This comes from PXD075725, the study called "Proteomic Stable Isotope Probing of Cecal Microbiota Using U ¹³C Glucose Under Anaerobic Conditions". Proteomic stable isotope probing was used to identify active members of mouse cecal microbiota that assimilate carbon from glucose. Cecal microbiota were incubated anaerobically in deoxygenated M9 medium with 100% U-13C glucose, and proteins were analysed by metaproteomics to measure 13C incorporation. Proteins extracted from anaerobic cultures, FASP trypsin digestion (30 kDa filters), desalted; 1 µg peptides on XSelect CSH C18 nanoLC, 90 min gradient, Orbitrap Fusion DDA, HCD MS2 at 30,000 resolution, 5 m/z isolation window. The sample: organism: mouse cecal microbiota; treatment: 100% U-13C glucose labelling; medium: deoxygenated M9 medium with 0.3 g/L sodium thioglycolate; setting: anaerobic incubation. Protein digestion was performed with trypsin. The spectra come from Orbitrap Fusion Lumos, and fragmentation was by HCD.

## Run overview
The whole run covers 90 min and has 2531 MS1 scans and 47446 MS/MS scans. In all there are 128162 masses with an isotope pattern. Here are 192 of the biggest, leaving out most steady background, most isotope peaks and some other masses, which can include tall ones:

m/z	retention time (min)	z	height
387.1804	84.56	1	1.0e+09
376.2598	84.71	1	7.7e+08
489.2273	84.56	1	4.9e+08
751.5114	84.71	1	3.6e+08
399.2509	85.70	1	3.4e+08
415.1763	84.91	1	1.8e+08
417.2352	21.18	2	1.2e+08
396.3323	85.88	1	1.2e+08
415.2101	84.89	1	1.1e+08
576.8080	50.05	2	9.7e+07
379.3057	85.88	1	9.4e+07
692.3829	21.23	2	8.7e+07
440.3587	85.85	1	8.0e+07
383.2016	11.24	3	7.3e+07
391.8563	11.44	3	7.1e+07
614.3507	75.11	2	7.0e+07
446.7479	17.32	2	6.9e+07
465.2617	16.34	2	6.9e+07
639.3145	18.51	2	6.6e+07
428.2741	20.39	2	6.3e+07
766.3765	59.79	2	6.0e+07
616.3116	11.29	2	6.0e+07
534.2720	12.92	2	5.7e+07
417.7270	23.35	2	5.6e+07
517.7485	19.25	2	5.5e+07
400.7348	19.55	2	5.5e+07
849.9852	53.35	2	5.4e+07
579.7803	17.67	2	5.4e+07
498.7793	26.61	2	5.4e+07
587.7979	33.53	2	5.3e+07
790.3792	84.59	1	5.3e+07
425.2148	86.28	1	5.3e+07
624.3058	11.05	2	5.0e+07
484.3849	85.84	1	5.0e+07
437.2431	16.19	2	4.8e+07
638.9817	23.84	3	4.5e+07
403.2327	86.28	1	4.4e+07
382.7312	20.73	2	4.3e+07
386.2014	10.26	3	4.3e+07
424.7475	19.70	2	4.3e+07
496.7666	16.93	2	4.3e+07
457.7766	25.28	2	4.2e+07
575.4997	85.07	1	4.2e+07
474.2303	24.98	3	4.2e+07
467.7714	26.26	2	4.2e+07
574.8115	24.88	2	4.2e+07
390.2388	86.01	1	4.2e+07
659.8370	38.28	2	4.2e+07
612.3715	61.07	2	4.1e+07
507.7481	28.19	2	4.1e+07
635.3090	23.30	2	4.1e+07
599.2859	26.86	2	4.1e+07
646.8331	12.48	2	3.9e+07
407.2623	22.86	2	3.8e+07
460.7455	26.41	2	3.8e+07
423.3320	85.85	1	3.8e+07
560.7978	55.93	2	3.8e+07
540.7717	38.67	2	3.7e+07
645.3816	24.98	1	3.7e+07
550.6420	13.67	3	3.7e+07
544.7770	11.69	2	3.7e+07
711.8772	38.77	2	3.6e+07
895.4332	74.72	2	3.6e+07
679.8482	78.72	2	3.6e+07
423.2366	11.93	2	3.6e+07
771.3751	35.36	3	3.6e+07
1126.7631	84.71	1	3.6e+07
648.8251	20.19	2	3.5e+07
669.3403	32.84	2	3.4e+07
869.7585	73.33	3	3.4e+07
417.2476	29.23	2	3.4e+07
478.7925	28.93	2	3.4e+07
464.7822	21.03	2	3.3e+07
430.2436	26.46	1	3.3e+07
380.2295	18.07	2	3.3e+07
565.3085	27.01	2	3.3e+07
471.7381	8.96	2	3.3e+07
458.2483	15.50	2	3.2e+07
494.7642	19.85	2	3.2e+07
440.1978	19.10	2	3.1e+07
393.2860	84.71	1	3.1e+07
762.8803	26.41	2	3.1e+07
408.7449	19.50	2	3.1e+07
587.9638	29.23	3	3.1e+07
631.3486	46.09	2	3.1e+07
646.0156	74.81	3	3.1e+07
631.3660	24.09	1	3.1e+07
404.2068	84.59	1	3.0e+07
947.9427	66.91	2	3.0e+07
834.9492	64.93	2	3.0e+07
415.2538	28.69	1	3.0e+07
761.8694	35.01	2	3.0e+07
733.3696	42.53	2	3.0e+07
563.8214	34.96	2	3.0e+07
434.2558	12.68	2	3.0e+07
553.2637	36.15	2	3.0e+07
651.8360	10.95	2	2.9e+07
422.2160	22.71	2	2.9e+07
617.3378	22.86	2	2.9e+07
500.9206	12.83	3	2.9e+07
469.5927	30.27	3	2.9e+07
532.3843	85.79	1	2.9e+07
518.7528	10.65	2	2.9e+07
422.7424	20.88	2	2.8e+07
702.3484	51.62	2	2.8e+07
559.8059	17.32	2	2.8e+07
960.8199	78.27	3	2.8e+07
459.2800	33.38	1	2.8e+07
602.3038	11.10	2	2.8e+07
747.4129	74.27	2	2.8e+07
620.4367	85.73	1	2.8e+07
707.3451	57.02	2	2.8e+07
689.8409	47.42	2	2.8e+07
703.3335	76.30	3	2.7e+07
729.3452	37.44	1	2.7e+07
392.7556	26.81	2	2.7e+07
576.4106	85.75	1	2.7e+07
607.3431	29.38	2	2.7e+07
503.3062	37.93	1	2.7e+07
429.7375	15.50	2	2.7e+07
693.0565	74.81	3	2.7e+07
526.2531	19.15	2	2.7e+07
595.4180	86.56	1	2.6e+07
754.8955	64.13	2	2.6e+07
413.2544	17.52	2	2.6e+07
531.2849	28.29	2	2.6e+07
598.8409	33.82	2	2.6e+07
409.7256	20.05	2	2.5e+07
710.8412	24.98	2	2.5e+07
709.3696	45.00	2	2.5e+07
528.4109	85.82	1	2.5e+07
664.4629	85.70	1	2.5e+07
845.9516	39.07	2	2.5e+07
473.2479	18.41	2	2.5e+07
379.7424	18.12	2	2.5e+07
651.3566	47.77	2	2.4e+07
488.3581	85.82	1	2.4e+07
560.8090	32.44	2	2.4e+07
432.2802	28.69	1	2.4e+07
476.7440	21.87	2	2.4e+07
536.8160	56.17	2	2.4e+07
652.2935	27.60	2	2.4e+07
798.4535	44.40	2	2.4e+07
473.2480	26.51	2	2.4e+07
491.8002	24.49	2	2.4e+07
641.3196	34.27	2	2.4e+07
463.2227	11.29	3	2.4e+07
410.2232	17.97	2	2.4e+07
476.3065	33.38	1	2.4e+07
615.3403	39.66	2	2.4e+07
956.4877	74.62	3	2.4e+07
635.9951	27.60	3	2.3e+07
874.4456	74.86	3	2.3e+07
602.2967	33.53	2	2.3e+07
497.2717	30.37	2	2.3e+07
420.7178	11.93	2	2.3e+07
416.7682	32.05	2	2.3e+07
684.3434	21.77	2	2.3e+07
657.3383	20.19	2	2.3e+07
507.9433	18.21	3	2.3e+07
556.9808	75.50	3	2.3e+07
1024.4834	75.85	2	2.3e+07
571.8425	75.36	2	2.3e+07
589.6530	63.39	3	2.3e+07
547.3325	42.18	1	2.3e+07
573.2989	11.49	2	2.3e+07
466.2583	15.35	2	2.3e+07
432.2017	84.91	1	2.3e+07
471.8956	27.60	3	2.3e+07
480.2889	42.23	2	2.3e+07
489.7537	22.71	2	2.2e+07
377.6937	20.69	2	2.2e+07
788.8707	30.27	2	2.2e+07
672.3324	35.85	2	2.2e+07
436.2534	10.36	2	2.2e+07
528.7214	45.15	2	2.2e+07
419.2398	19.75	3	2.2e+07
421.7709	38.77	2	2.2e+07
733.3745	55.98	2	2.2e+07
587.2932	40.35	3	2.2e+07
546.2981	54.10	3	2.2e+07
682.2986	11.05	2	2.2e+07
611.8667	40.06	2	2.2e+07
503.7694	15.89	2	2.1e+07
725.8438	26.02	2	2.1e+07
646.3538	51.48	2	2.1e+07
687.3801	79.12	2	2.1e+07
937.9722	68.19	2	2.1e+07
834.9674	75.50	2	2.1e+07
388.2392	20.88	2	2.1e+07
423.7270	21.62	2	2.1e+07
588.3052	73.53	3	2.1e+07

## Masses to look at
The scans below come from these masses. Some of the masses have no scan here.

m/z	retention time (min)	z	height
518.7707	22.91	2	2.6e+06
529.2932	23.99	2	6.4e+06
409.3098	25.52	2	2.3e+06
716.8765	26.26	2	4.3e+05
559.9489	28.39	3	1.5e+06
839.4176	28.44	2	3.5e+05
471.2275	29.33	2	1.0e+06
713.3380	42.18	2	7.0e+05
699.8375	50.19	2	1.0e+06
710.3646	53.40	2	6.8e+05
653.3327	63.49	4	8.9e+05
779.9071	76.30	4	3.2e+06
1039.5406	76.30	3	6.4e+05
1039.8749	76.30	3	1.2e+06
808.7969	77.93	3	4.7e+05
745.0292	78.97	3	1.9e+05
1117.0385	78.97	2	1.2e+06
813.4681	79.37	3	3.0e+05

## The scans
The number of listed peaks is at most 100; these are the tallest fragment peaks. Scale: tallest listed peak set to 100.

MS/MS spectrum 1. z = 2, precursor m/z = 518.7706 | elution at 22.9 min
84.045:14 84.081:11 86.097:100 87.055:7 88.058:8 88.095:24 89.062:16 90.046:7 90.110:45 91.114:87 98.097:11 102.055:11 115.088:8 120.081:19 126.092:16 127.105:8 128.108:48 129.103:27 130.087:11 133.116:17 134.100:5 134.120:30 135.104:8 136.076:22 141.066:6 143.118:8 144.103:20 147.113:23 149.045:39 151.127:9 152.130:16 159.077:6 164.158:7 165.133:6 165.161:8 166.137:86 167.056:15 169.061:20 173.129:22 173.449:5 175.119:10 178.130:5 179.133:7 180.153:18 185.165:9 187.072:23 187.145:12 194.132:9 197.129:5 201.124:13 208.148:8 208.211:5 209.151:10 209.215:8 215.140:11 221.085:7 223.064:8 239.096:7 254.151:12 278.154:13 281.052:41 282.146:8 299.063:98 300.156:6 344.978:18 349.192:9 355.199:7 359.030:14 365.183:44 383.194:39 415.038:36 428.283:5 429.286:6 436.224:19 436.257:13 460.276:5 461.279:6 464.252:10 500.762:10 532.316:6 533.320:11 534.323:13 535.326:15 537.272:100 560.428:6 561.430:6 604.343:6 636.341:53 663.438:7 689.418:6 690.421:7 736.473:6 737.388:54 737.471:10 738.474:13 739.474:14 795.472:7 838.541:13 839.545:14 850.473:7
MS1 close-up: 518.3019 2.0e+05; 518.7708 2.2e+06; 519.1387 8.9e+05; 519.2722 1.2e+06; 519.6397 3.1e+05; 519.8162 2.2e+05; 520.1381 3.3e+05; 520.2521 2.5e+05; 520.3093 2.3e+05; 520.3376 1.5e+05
Best candidate: EGLTVTSAMK
Match confidence: 0.99
Assigned peaks:
mz,ion
86.097,imm(L/I)
537.272,y5
737.388,y7
636.341,y6
383.194,b4-H2O
129.103,y1-H2O
147.113,y1
187.072,b2
169.061,b2-H2O
436.224,y4
84.045,imm(E-H2O)
278.154,y2
130.087,y1-NH3
102.055,a1
84.081,imm(K-NH3)
349.192,y3
282.146,b3-H2O
850.473,y8
300.156,b3
159.077,a2

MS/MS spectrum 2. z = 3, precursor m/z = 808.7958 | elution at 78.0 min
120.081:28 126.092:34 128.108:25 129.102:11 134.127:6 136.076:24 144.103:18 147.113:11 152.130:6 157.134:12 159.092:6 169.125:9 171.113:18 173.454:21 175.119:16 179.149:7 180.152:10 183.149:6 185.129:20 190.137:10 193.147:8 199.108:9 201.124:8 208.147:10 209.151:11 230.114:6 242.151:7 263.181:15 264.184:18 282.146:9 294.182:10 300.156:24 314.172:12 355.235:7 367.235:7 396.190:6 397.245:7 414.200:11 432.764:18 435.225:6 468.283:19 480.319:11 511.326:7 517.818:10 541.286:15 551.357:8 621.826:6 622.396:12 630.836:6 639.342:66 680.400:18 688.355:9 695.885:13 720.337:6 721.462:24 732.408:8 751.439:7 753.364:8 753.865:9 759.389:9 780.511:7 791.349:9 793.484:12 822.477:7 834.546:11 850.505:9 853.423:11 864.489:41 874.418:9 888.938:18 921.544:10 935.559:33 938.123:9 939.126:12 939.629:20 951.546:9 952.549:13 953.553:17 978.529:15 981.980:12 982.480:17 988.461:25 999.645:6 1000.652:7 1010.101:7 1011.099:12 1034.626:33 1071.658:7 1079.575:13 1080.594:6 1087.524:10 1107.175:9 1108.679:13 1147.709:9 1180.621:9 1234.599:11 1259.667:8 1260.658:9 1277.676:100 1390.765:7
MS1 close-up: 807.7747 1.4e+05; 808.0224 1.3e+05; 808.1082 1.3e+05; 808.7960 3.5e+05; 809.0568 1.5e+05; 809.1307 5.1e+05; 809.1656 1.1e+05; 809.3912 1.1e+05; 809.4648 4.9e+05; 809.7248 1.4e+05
Best candidate: IAEPIGLVAAVIPTTNPTSTAIFK
Match confidence: 0.98
Assigned peaks:
mz,ion
1277.676,y12
639.342,y12 2+
864.489,y8
935.559,b10
1034.626,b11
120.081,imm(F)
300.156,internal-PTT
185.129,b2
978.529,y9
695.885,y13 2+
1079.575,y10
314.172,b3
157.134,a2
793.484,b8
147.113,y1
480.319,internal-PIGLV
414.200,internal-PTTN
129.102,y1-H2O
294.182,y2
1260.658,y12-NH3
282.146,internal-PTT-H2O
1147.709,b12
1180.621,y11
551.357,internal-PIGLVA
1259.667,y12-H2O
1390.765,y13
242.151,internal-VAA
355.235,internal-LVAA

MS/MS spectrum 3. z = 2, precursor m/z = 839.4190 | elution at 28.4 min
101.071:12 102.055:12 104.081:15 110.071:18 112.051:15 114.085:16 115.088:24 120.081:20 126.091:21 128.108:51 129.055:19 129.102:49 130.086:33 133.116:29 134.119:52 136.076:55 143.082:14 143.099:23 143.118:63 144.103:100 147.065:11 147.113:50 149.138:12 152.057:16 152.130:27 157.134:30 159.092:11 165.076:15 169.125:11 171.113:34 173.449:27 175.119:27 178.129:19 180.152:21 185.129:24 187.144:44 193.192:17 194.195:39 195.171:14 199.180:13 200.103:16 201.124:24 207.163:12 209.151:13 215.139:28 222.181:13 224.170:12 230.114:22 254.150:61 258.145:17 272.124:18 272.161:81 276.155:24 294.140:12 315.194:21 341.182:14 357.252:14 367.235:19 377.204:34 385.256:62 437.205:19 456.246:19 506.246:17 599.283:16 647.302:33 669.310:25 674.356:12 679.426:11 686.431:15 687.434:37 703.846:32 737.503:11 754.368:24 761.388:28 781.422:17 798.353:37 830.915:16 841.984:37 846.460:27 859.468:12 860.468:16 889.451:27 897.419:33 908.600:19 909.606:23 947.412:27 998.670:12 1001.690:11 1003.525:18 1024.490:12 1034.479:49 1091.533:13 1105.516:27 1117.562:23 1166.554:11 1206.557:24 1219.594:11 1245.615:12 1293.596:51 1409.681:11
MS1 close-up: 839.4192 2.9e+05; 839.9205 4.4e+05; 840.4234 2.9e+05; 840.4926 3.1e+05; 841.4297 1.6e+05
Best candidate: GITISTAHVEYETEK
Match confidence: 0.99
Assigned peaks:
mz,ion
272.161,b3
143.118,a2
254.150,b3-H2O
136.076,imm(Y)
1293.596,y11
147.113,y1
129.102,y1-H2O
1034.479,y8
798.353,y6
171.113,b2
377.204,y3
130.086,y1-NH3
897.419,y7
647.302,y11 2+
703.846,y12 2+
1105.516,y9
669.310,y5
754.368,y13 2+
276.155,y2
1206.557,y10
367.235,b4-H2O
110.071,imm(H)
781.422,b8
258.145,y2-H2O
506.246,y4
830.915,precursor-NH3 2+
102.055,imm(E)

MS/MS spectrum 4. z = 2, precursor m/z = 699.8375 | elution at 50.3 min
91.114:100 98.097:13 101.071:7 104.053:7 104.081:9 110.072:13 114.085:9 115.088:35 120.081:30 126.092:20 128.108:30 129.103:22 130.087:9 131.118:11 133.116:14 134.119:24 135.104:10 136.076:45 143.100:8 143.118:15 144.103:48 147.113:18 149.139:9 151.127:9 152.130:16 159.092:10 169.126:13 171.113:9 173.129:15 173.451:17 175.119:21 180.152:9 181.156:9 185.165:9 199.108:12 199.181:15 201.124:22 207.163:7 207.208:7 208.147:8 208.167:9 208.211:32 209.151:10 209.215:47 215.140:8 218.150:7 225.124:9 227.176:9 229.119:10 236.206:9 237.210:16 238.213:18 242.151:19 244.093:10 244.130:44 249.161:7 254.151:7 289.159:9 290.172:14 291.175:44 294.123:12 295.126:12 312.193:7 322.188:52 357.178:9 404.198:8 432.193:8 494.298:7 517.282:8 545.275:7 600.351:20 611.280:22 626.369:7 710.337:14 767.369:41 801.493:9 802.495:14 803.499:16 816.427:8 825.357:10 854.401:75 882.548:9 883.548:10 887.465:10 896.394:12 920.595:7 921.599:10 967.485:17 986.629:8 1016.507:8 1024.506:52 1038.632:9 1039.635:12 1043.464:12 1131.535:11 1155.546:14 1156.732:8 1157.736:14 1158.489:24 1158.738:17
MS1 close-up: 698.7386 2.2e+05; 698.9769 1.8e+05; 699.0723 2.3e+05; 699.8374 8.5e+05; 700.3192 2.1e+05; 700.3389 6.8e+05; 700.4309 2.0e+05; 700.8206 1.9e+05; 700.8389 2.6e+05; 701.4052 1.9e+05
Best candidate: SGVMGLSGVSSDFR
Match confidence: 0.99
Assigned peaks:
mz,ion
854.401,y8
322.188,y2
1024.506,y10
244.130,b3
767.369,y7
120.081,imm(F)
611.280,y5
175.119,y1
967.485,y9
1155.546,y11
517.282,a6
432.193,b5
404.198,a5
104.053,imm(M)
545.275,b6

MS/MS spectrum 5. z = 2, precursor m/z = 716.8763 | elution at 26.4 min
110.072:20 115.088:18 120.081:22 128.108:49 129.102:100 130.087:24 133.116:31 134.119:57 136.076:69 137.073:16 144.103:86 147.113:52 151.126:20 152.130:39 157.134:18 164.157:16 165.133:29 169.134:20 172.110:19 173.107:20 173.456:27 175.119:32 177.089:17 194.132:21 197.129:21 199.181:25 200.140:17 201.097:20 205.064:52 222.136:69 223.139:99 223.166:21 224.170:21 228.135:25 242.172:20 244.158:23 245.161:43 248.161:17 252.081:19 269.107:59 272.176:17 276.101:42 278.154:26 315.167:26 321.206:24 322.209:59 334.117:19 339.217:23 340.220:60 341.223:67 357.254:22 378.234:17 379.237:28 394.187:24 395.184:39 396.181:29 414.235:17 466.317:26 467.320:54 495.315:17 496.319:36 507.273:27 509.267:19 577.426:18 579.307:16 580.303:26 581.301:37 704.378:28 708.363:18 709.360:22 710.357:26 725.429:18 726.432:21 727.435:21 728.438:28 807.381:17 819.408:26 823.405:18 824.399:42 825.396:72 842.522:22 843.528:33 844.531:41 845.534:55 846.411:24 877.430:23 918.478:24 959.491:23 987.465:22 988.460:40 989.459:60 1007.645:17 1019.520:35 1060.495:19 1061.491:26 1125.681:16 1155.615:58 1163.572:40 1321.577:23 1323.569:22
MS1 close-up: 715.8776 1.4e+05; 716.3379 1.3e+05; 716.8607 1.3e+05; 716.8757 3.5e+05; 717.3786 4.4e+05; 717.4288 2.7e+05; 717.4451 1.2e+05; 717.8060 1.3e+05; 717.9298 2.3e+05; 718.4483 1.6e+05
Best candidate: KADVTVDGINAAMK
Match confidence: 0.90
Assigned peaks:
mz,ion
129.102,y1-H2O
1155.615,b12
147.113,y1
1019.520,y10
704.378,y7
507.273,b10 2+
278.154,y2
819.408,y8
315.167,b3
130.087,y1-NH3
918.478,y9
708.363,precursor-NH3 2+
414.235,b4
200.140,b2

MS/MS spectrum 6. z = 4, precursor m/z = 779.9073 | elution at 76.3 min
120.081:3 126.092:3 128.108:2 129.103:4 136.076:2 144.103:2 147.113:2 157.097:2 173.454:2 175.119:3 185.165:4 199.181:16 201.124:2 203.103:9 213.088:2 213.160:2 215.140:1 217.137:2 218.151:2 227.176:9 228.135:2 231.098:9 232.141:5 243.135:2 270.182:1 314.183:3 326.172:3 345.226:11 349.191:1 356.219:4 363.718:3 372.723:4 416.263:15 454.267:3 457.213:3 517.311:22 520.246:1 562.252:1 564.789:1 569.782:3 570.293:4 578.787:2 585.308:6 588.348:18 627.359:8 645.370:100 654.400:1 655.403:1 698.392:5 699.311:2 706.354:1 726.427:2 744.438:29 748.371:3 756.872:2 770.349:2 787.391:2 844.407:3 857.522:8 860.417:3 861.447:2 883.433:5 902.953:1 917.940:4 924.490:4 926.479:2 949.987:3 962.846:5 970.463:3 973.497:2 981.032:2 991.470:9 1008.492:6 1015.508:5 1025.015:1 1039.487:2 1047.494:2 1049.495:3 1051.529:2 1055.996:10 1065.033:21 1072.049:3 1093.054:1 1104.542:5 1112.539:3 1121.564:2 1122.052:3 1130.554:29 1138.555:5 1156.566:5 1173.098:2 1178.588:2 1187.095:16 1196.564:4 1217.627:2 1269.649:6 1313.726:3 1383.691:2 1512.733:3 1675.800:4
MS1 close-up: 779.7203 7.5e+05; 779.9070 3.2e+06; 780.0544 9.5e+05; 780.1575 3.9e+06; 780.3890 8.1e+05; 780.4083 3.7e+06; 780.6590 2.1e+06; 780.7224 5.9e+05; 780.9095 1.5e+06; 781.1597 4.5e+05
Best candidate: TEPYAHALSSVINEYKPDIMLVGATAIGR
Match confidence: 0.99
Assigned peaks:
mz,ion
645.370,y7
1130.554,b20 2+
744.438,y8
517.311,y5
1065.033,b19 2+
588.348,y6
1187.095,b21 2+
416.263,y4
345.226,y3
203.103,a2
231.098,b2
627.359,y7-H2O
857.522,y9
1269.649,b12
1008.492,b18 2+
962.846,y27 3+
883.433,b8
232.141,y2
1138.555,b11-H2O
1156.566,b11
185.165,internal-VI-CO
372.723,y8 2+
1675.800,b15
924.490,y17 2+
129.103,internal-VG-CO
1313.726,y13
314.183,y7-H2O 2+
363.718,y8-H2O 2+
457.213,internal-PDIM
175.119,y1
454.267,internal-KPDI
326.172,internal-PDI
1512.733,b14
569.782,b11-H2O 2+
970.463,b9
726.427,y8-H2O
157.097,internal-VG
213.160,internal-VI
136.076,imm(Y)
770.349,b7
981.032,y18 2+
1178.588,b21-NH3 2+
213.088,b2-H2O
756.872,b14 2+
228.135,internal-IN
578.787,b11 2+
699.311,b6
1039.487,b10-H2O
1383.691,b13
201.124,internal-LS
520.246,b10-H2O 2+
270.182,internal-LVG
562.252,b5

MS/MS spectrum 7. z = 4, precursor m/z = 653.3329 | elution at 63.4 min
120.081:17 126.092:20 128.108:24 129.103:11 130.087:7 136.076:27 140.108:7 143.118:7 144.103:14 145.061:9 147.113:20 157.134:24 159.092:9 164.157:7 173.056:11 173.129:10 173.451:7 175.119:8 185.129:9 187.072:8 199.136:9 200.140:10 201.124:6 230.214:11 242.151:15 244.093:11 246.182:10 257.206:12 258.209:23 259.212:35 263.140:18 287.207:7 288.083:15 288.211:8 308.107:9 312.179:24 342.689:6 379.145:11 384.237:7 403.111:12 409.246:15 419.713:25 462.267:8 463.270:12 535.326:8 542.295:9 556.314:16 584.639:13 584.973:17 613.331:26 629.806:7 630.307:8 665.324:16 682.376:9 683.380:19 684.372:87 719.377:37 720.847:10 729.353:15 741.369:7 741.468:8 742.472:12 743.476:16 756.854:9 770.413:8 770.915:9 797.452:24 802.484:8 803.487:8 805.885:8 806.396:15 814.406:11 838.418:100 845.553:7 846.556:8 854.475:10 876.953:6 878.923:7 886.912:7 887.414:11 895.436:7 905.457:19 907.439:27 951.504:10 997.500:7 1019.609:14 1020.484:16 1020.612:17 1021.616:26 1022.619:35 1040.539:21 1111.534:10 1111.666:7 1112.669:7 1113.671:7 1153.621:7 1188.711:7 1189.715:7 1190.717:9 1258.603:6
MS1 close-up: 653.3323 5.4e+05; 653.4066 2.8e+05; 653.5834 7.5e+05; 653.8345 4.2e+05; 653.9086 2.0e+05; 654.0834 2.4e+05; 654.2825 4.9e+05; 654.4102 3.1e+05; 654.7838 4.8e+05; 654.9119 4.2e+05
Best candidate: unknown

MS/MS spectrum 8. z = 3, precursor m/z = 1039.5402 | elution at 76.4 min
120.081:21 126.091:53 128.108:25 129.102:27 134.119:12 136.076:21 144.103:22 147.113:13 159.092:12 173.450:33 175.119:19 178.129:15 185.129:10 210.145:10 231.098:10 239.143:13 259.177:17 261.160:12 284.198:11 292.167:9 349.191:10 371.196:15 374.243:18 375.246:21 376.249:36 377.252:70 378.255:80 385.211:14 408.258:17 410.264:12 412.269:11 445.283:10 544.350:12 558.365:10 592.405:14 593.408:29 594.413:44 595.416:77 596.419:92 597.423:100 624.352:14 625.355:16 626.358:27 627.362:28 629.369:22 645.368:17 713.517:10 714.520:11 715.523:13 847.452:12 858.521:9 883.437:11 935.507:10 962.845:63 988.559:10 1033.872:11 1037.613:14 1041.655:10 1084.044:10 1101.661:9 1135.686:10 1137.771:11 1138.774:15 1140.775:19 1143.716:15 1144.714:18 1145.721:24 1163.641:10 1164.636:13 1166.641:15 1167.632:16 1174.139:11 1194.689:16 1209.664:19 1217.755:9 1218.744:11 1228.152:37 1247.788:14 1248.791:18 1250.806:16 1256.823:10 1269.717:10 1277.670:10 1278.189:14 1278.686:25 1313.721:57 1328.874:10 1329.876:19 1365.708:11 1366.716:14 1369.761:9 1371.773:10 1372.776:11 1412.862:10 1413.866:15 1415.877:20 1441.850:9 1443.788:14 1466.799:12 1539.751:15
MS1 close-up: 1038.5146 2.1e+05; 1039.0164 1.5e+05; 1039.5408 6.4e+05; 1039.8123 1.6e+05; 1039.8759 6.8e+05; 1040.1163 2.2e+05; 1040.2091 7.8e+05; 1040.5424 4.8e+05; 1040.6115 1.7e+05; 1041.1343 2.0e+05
Same neutral mass as scan 6, in a different charge state and at about the same time. Recurring here: that scan's b2, b8, y1, y7, y13 and y27 3+.
Best candidate: TEPYAHALSSVINEYKPDIMLVGATAIGR
Match confidence: 0.90
Assigned peaks:
mz,ion
962.845,y27 3+
1313.721,y13
627.362,y7-H2O
1278.686,y24 2+ isotope
136.076,imm(Y)
175.119,y1
1209.664,y23 2+
645.368,y7
1278.189,y24 2+
1033.872,precursor-NH3 3+
1174.139,y22 2+
883.437,b8
988.559,y10
231.098,b2
1101.661,y11

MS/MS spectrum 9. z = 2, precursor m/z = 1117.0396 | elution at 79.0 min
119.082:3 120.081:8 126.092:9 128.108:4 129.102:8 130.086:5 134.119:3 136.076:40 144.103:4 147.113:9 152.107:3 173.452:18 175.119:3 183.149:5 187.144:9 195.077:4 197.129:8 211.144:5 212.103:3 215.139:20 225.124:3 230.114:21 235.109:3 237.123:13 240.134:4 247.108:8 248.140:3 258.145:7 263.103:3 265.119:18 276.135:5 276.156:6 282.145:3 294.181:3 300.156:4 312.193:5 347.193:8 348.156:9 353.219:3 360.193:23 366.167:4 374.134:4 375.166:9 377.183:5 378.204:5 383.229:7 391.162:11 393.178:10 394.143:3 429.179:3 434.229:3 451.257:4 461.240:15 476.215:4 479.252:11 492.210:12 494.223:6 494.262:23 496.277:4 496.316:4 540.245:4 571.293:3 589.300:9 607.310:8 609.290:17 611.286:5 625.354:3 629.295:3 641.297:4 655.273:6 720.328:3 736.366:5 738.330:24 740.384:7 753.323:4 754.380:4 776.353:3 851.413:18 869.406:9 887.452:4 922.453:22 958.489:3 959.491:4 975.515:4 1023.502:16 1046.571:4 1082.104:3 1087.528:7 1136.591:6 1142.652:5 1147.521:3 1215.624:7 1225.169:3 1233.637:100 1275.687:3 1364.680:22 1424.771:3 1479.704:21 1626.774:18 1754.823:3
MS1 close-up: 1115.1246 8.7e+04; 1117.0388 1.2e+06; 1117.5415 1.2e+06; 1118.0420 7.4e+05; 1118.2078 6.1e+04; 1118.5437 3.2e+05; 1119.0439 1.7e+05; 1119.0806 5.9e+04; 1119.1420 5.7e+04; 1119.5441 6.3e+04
Best candidate: LTYTQFDMPLTAIEDFAEK
Match confidence: 0.99
Assigned peaks:
mz,ion
1233.637,y11
136.076,imm(Y)
738.330,y6
360.193,b3-H2O
494.262,y4
922.453,y8
1364.680,y12
230.114,internal-TQ
1479.704,y13
215.139,b2
851.413,y7
1626.774,y14
265.119,internal-TY
609.290,y5
1023.502,y9
461.240,b4-H2O
237.123,internal-TY-CO
492.210,internal-TQFD
391.162,internal-QFD
479.252,b4
393.178,internal-YTQ
869.406,b7
147.113,y1
589.300,b5-H2O
348.156,internal-FAE
375.166,internal-YTQ-H2O
187.144,a2
247.108,internal-TY-H2O
197.129,b2-H2O
607.310,b5
120.081,imm(F)
129.102,y1-H2O
347.193,y3
1215.624,y11-H2O
258.145,y2-H2O
383.229,internal-PLTA
1136.591,y10
276.156,y2
494.223,internal-TYTQ
312.193,internal-PLT
130.086,y1-NH3
378.204,b3
211.144,internal-PL
183.149,internal-PL-CO
377.183,internal-TQF
276.135,internal-QF
736.366,b6-H2O
754.380,b6
451.257,a4
540.245,internal-YTQF
366.167,internal-TYT
496.316,internal-PLTAI
720.328,y6-H2O
394.143,internal-FDM
235.109,internal-FD-CO
1754.823,y15
625.354,internal-PLTAIE
263.103,internal-FD
248.140,internal-QF-CO
212.103,internal-TQ-H2O
294.181,internal-PLT-H2O

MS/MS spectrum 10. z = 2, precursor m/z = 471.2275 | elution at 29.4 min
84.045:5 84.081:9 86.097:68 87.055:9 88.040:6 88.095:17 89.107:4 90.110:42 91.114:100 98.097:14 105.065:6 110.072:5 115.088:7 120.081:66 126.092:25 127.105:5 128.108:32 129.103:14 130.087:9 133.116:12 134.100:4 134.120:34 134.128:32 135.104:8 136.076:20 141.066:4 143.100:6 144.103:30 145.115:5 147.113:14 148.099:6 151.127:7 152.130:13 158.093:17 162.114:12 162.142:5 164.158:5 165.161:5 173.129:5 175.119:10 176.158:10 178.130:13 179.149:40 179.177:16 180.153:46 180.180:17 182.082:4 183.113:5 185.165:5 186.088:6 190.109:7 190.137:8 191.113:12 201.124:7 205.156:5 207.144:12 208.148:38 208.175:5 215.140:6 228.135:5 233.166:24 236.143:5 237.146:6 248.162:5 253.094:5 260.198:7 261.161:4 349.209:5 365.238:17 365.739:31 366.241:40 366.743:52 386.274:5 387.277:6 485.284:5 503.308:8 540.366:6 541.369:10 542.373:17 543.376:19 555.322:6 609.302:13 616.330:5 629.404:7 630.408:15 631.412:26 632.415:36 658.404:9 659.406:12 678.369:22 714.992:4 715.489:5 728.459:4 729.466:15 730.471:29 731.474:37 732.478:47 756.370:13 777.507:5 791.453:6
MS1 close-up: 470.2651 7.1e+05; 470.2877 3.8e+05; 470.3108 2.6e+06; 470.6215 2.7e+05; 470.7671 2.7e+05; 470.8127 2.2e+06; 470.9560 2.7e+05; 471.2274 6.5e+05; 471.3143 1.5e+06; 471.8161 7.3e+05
Best candidate: NAFSEAFR
Match confidence: 0.85
Assigned peaks:
mz,ion
120.081,imm(F)
158.093,a2
756.370,y6
609.302,y5
175.119,y1
87.055,a1
186.088,b2
84.045,imm(E-H2O)

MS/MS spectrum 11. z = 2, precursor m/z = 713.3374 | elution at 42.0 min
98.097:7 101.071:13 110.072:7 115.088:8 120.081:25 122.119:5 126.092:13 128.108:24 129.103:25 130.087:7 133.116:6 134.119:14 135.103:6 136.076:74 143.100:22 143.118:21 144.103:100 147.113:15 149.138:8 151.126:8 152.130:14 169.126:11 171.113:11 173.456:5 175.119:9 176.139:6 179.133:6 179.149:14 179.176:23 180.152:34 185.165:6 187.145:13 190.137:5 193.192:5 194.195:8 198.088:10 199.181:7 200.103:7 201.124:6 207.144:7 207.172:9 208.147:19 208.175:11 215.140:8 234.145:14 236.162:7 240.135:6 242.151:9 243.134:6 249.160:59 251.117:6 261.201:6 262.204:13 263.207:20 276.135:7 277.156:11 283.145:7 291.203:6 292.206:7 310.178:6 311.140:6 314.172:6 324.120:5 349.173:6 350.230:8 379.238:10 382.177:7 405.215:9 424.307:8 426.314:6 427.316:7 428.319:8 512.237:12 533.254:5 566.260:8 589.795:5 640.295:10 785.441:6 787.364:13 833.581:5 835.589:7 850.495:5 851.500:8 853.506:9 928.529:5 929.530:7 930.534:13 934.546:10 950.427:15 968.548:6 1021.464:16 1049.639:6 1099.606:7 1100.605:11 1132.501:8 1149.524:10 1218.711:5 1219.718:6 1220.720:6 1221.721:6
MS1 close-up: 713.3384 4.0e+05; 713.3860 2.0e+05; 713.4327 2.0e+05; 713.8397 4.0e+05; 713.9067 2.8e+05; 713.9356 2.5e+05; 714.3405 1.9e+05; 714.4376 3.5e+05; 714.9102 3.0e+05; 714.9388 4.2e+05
Best candidate: YIQAYFQYDSK
Match confidence: 0.99
Assigned peaks:
mz,ion
136.076,imm(Y)
249.160,a2
129.103,y1-H2O
120.081,imm(F)
1021.464,y8
147.113,y1
950.427,y7
234.145,y2
787.364,y6
101.071,imm(Q)
512.237,y4
277.156,b2
640.295,y5
1149.524,y9
405.215,b3
566.260,y9-H2O 2+
1132.501,y9-NH3
382.177,internal-AYF
130.087,y1-NH3
349.173,y3

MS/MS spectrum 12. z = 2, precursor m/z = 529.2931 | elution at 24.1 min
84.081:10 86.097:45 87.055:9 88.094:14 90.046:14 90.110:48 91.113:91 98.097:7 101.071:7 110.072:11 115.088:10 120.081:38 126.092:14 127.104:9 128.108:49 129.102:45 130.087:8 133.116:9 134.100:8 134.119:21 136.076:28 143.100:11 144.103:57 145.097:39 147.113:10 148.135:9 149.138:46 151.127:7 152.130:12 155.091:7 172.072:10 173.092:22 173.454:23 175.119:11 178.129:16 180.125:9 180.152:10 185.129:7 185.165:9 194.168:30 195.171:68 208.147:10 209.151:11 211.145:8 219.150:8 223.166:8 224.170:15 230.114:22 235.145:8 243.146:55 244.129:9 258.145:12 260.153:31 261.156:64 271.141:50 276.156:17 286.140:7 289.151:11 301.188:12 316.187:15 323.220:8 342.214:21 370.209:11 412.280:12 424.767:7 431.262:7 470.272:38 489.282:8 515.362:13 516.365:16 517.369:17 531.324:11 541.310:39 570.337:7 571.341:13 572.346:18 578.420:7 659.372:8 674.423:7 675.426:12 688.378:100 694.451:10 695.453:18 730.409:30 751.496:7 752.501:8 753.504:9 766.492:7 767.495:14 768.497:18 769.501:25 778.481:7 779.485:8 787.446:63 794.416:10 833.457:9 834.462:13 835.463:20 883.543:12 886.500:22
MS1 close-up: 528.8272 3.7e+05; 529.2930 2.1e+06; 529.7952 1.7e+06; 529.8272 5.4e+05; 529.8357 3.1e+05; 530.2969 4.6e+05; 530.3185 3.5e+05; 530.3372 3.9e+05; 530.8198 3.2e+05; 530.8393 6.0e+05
Best candidate: GGGVVFAPTPR
Match confidence: 0.99
Assigned peaks:
mz,ion
688.378,y6
787.446,y7
243.146,a4
271.141,b4
541.310,y5
470.272,y4
120.081,imm(F)
342.214,a5
175.119,y1
370.209,b5
172.072,b3
87.055,a2

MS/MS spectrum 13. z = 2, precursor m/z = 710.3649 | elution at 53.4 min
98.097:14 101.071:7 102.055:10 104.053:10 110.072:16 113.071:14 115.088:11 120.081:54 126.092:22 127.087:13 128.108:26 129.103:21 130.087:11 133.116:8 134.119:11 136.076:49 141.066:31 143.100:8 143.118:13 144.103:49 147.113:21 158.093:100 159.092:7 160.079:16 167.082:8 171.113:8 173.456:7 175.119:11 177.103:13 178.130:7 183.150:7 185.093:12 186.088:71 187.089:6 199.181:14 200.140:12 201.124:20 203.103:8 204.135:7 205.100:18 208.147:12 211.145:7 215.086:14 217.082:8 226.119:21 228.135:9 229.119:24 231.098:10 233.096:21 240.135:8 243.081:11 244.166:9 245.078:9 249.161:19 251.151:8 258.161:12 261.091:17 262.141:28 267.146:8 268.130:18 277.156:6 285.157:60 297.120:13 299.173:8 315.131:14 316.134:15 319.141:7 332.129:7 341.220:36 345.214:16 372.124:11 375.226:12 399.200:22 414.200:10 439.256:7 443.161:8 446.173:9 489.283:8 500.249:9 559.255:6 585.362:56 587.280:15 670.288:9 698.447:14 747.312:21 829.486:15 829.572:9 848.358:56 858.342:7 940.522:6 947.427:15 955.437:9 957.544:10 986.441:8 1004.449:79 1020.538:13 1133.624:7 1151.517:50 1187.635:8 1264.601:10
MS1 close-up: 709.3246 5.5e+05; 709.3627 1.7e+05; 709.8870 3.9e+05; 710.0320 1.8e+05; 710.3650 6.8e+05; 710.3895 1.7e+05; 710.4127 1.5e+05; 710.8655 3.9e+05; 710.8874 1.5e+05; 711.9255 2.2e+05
Best candidate: MTTEQMLPIIDK
Match confidence: 0.90
Assigned peaks:
mz,ion
585.362,y5
262.141,y2
147.113,y1
129.103,y1-H2O
233.096,b2
205.100,a2
316.134,b3-H2O
829.486,y7
698.447,y6
215.086,b2-H2O
375.226,y3
130.087,y1-NH3
102.055,imm(E)
104.053,imm(M)
957.544,y8
1187.635,y10
101.071,imm(Q)
940.522,y8-NH3

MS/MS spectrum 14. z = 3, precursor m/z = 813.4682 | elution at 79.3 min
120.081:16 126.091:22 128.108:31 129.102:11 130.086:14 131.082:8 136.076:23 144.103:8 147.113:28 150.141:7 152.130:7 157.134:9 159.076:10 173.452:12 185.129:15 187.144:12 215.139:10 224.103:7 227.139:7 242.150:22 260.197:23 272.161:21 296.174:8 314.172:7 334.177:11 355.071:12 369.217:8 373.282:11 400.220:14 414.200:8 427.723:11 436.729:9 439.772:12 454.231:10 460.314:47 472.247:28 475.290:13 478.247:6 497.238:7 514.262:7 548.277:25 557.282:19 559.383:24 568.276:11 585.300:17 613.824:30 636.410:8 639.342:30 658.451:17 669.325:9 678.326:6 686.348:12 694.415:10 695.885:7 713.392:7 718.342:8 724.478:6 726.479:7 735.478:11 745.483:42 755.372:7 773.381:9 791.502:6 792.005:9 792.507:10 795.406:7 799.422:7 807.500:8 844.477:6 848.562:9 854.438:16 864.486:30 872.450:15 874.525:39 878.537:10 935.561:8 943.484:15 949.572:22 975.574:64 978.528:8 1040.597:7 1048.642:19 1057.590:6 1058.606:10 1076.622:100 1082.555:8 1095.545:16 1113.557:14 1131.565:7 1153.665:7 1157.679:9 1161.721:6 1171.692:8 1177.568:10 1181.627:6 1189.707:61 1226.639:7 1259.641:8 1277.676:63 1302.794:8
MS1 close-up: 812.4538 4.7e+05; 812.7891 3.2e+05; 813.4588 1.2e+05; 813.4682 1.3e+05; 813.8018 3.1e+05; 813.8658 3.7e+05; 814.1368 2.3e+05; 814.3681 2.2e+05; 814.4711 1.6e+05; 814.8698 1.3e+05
Best candidate: no peptide assigned

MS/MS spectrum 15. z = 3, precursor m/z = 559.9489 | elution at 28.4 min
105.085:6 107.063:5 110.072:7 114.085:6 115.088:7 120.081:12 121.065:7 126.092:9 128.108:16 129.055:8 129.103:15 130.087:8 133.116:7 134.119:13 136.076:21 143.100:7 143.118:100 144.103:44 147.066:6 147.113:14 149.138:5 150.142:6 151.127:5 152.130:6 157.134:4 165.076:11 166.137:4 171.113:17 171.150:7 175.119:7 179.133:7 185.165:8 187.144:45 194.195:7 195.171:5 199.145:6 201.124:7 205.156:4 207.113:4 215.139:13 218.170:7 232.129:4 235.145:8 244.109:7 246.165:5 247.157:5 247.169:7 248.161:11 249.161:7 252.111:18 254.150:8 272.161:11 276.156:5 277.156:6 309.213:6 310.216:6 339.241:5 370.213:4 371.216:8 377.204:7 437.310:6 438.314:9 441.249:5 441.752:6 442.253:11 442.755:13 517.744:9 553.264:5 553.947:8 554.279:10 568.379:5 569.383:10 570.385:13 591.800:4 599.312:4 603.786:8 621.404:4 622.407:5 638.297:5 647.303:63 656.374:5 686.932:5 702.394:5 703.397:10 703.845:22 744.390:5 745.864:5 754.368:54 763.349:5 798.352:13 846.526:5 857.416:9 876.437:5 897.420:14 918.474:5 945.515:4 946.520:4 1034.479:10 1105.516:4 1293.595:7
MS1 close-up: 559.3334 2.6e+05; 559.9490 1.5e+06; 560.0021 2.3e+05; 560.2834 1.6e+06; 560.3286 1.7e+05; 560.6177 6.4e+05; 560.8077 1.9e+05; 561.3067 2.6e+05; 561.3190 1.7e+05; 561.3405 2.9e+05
Same neutral mass as scan 3, in a different charge state and at about the same time. The peaks in common include that scan's y6, y7, y8, y9, y11, y11 2+, y12 2+ and y13 2+.
Best candidate: GITISTAHVEYETEK
Match confidence: 0.99
Assigned peaks:
mz,ion
143.118,a2
647.303,y11 2+
754.368,y13 2+
187.144,internal-IT-CO
703.845,y12 2+
136.076,imm(Y)
171.113,b2
129.103,y1-H2O
147.113,y1
897.420,y7
215.139,internal-IT
798.352,y6
272.161,b3
554.279,precursor-NH3 3+
1034.479,y8
517.744,y8 2+
254.150,b3-H2O
553.947,precursor-H2O 3+
130.087,y1-NH3
603.786,y10 2+
110.072,imm(H)
201.124,internal-IS
377.204,y3
1293.595,y11
276.156,y2
553.264,y9 2+
638.297,y11-H2O 2+
1105.516,y9

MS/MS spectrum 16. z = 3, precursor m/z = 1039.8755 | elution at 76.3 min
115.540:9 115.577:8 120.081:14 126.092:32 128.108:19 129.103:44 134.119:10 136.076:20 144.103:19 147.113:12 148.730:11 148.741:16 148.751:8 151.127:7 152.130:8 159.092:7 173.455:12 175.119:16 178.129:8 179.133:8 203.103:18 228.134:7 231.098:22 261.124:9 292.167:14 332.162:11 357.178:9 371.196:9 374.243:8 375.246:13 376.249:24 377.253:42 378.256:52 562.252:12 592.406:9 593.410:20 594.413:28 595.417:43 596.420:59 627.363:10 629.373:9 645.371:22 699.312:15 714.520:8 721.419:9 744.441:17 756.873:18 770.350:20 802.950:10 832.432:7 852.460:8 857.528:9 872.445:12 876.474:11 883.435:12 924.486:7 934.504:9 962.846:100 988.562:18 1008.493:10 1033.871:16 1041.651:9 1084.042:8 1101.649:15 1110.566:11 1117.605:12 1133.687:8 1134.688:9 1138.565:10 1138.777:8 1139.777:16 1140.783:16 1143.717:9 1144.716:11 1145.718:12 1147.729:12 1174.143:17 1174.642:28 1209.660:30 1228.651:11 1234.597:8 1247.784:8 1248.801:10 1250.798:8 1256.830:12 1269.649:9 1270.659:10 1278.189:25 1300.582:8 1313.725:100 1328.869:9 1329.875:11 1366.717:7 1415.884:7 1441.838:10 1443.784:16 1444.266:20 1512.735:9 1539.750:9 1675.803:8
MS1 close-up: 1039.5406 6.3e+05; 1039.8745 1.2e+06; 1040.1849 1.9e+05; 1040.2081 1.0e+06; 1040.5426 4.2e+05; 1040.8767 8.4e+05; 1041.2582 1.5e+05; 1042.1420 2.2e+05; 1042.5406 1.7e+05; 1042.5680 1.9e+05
Best candidate: TEPYAHALSSVINEYKPDIMLVGATAIGR as its M+1 isotope
Match confidence: 0.99
Assigned peaks:
mz,ion
962.846,y27 3+
1313.725,y13
1209.660,y23 2+
1174.642,y22 2+ isotope
1278.189,y24 2+
645.371,y7
231.098,b2
136.076,imm(Y)
770.350,b7
988.562,y10
203.103,a2
756.873,b14 2+
744.441,y8
1174.143,y22 2+
1033.871,precursor-NH3 3+
1443.784,y27 2+
175.119,y1
699.312,b6
1101.649,y11
562.252,b5
883.435,b8
1117.605,y21 2+
332.162,internal-PYA
627.363,y7-H2O
802.950,y15 2+
1008.493,b18 2+
1138.565,b11-H2O
1441.838,y14
1270.659,b12 isotope
357.178,internal-INE
857.528,y9
1269.649,b12
721.419,y14 2+
1512.735,b14
1675.803,b15
228.134,internal-VGA
924.486,y17 2+

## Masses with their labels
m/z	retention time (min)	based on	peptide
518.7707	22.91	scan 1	EGLTVTSAMK
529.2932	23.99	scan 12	GGGVVFAPTPR
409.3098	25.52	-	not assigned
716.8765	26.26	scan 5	KADVTVDGINAAMK
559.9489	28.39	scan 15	GITISTAHVEYETEK
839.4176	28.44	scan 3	GITISTAHVEYETEK
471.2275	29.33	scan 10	NAFSEAFR
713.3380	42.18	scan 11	YIQAYFQYDSK
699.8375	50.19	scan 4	SGVMGLSGVSSDFR
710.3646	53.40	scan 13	MTTEQMLPIIDK
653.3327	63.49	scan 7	not assigned
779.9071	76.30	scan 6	TEPYAHALSSVINEYKPDIMLVGATAIGR
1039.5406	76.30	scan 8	TEPYAHALSSVINEYKPDIMLVGATAIGR
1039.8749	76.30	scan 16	TEPYAHALSSVINEYKPDIMLVGATAIGR as its M+1 isotope
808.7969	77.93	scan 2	IAEPIGLVAAVIPTTNPTSTAIFK
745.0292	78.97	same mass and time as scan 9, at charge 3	LTYTQFDMPLTAIEDFAEK
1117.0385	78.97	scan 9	LTYTQFDMPLTAIEDFAEK
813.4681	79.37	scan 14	not assigned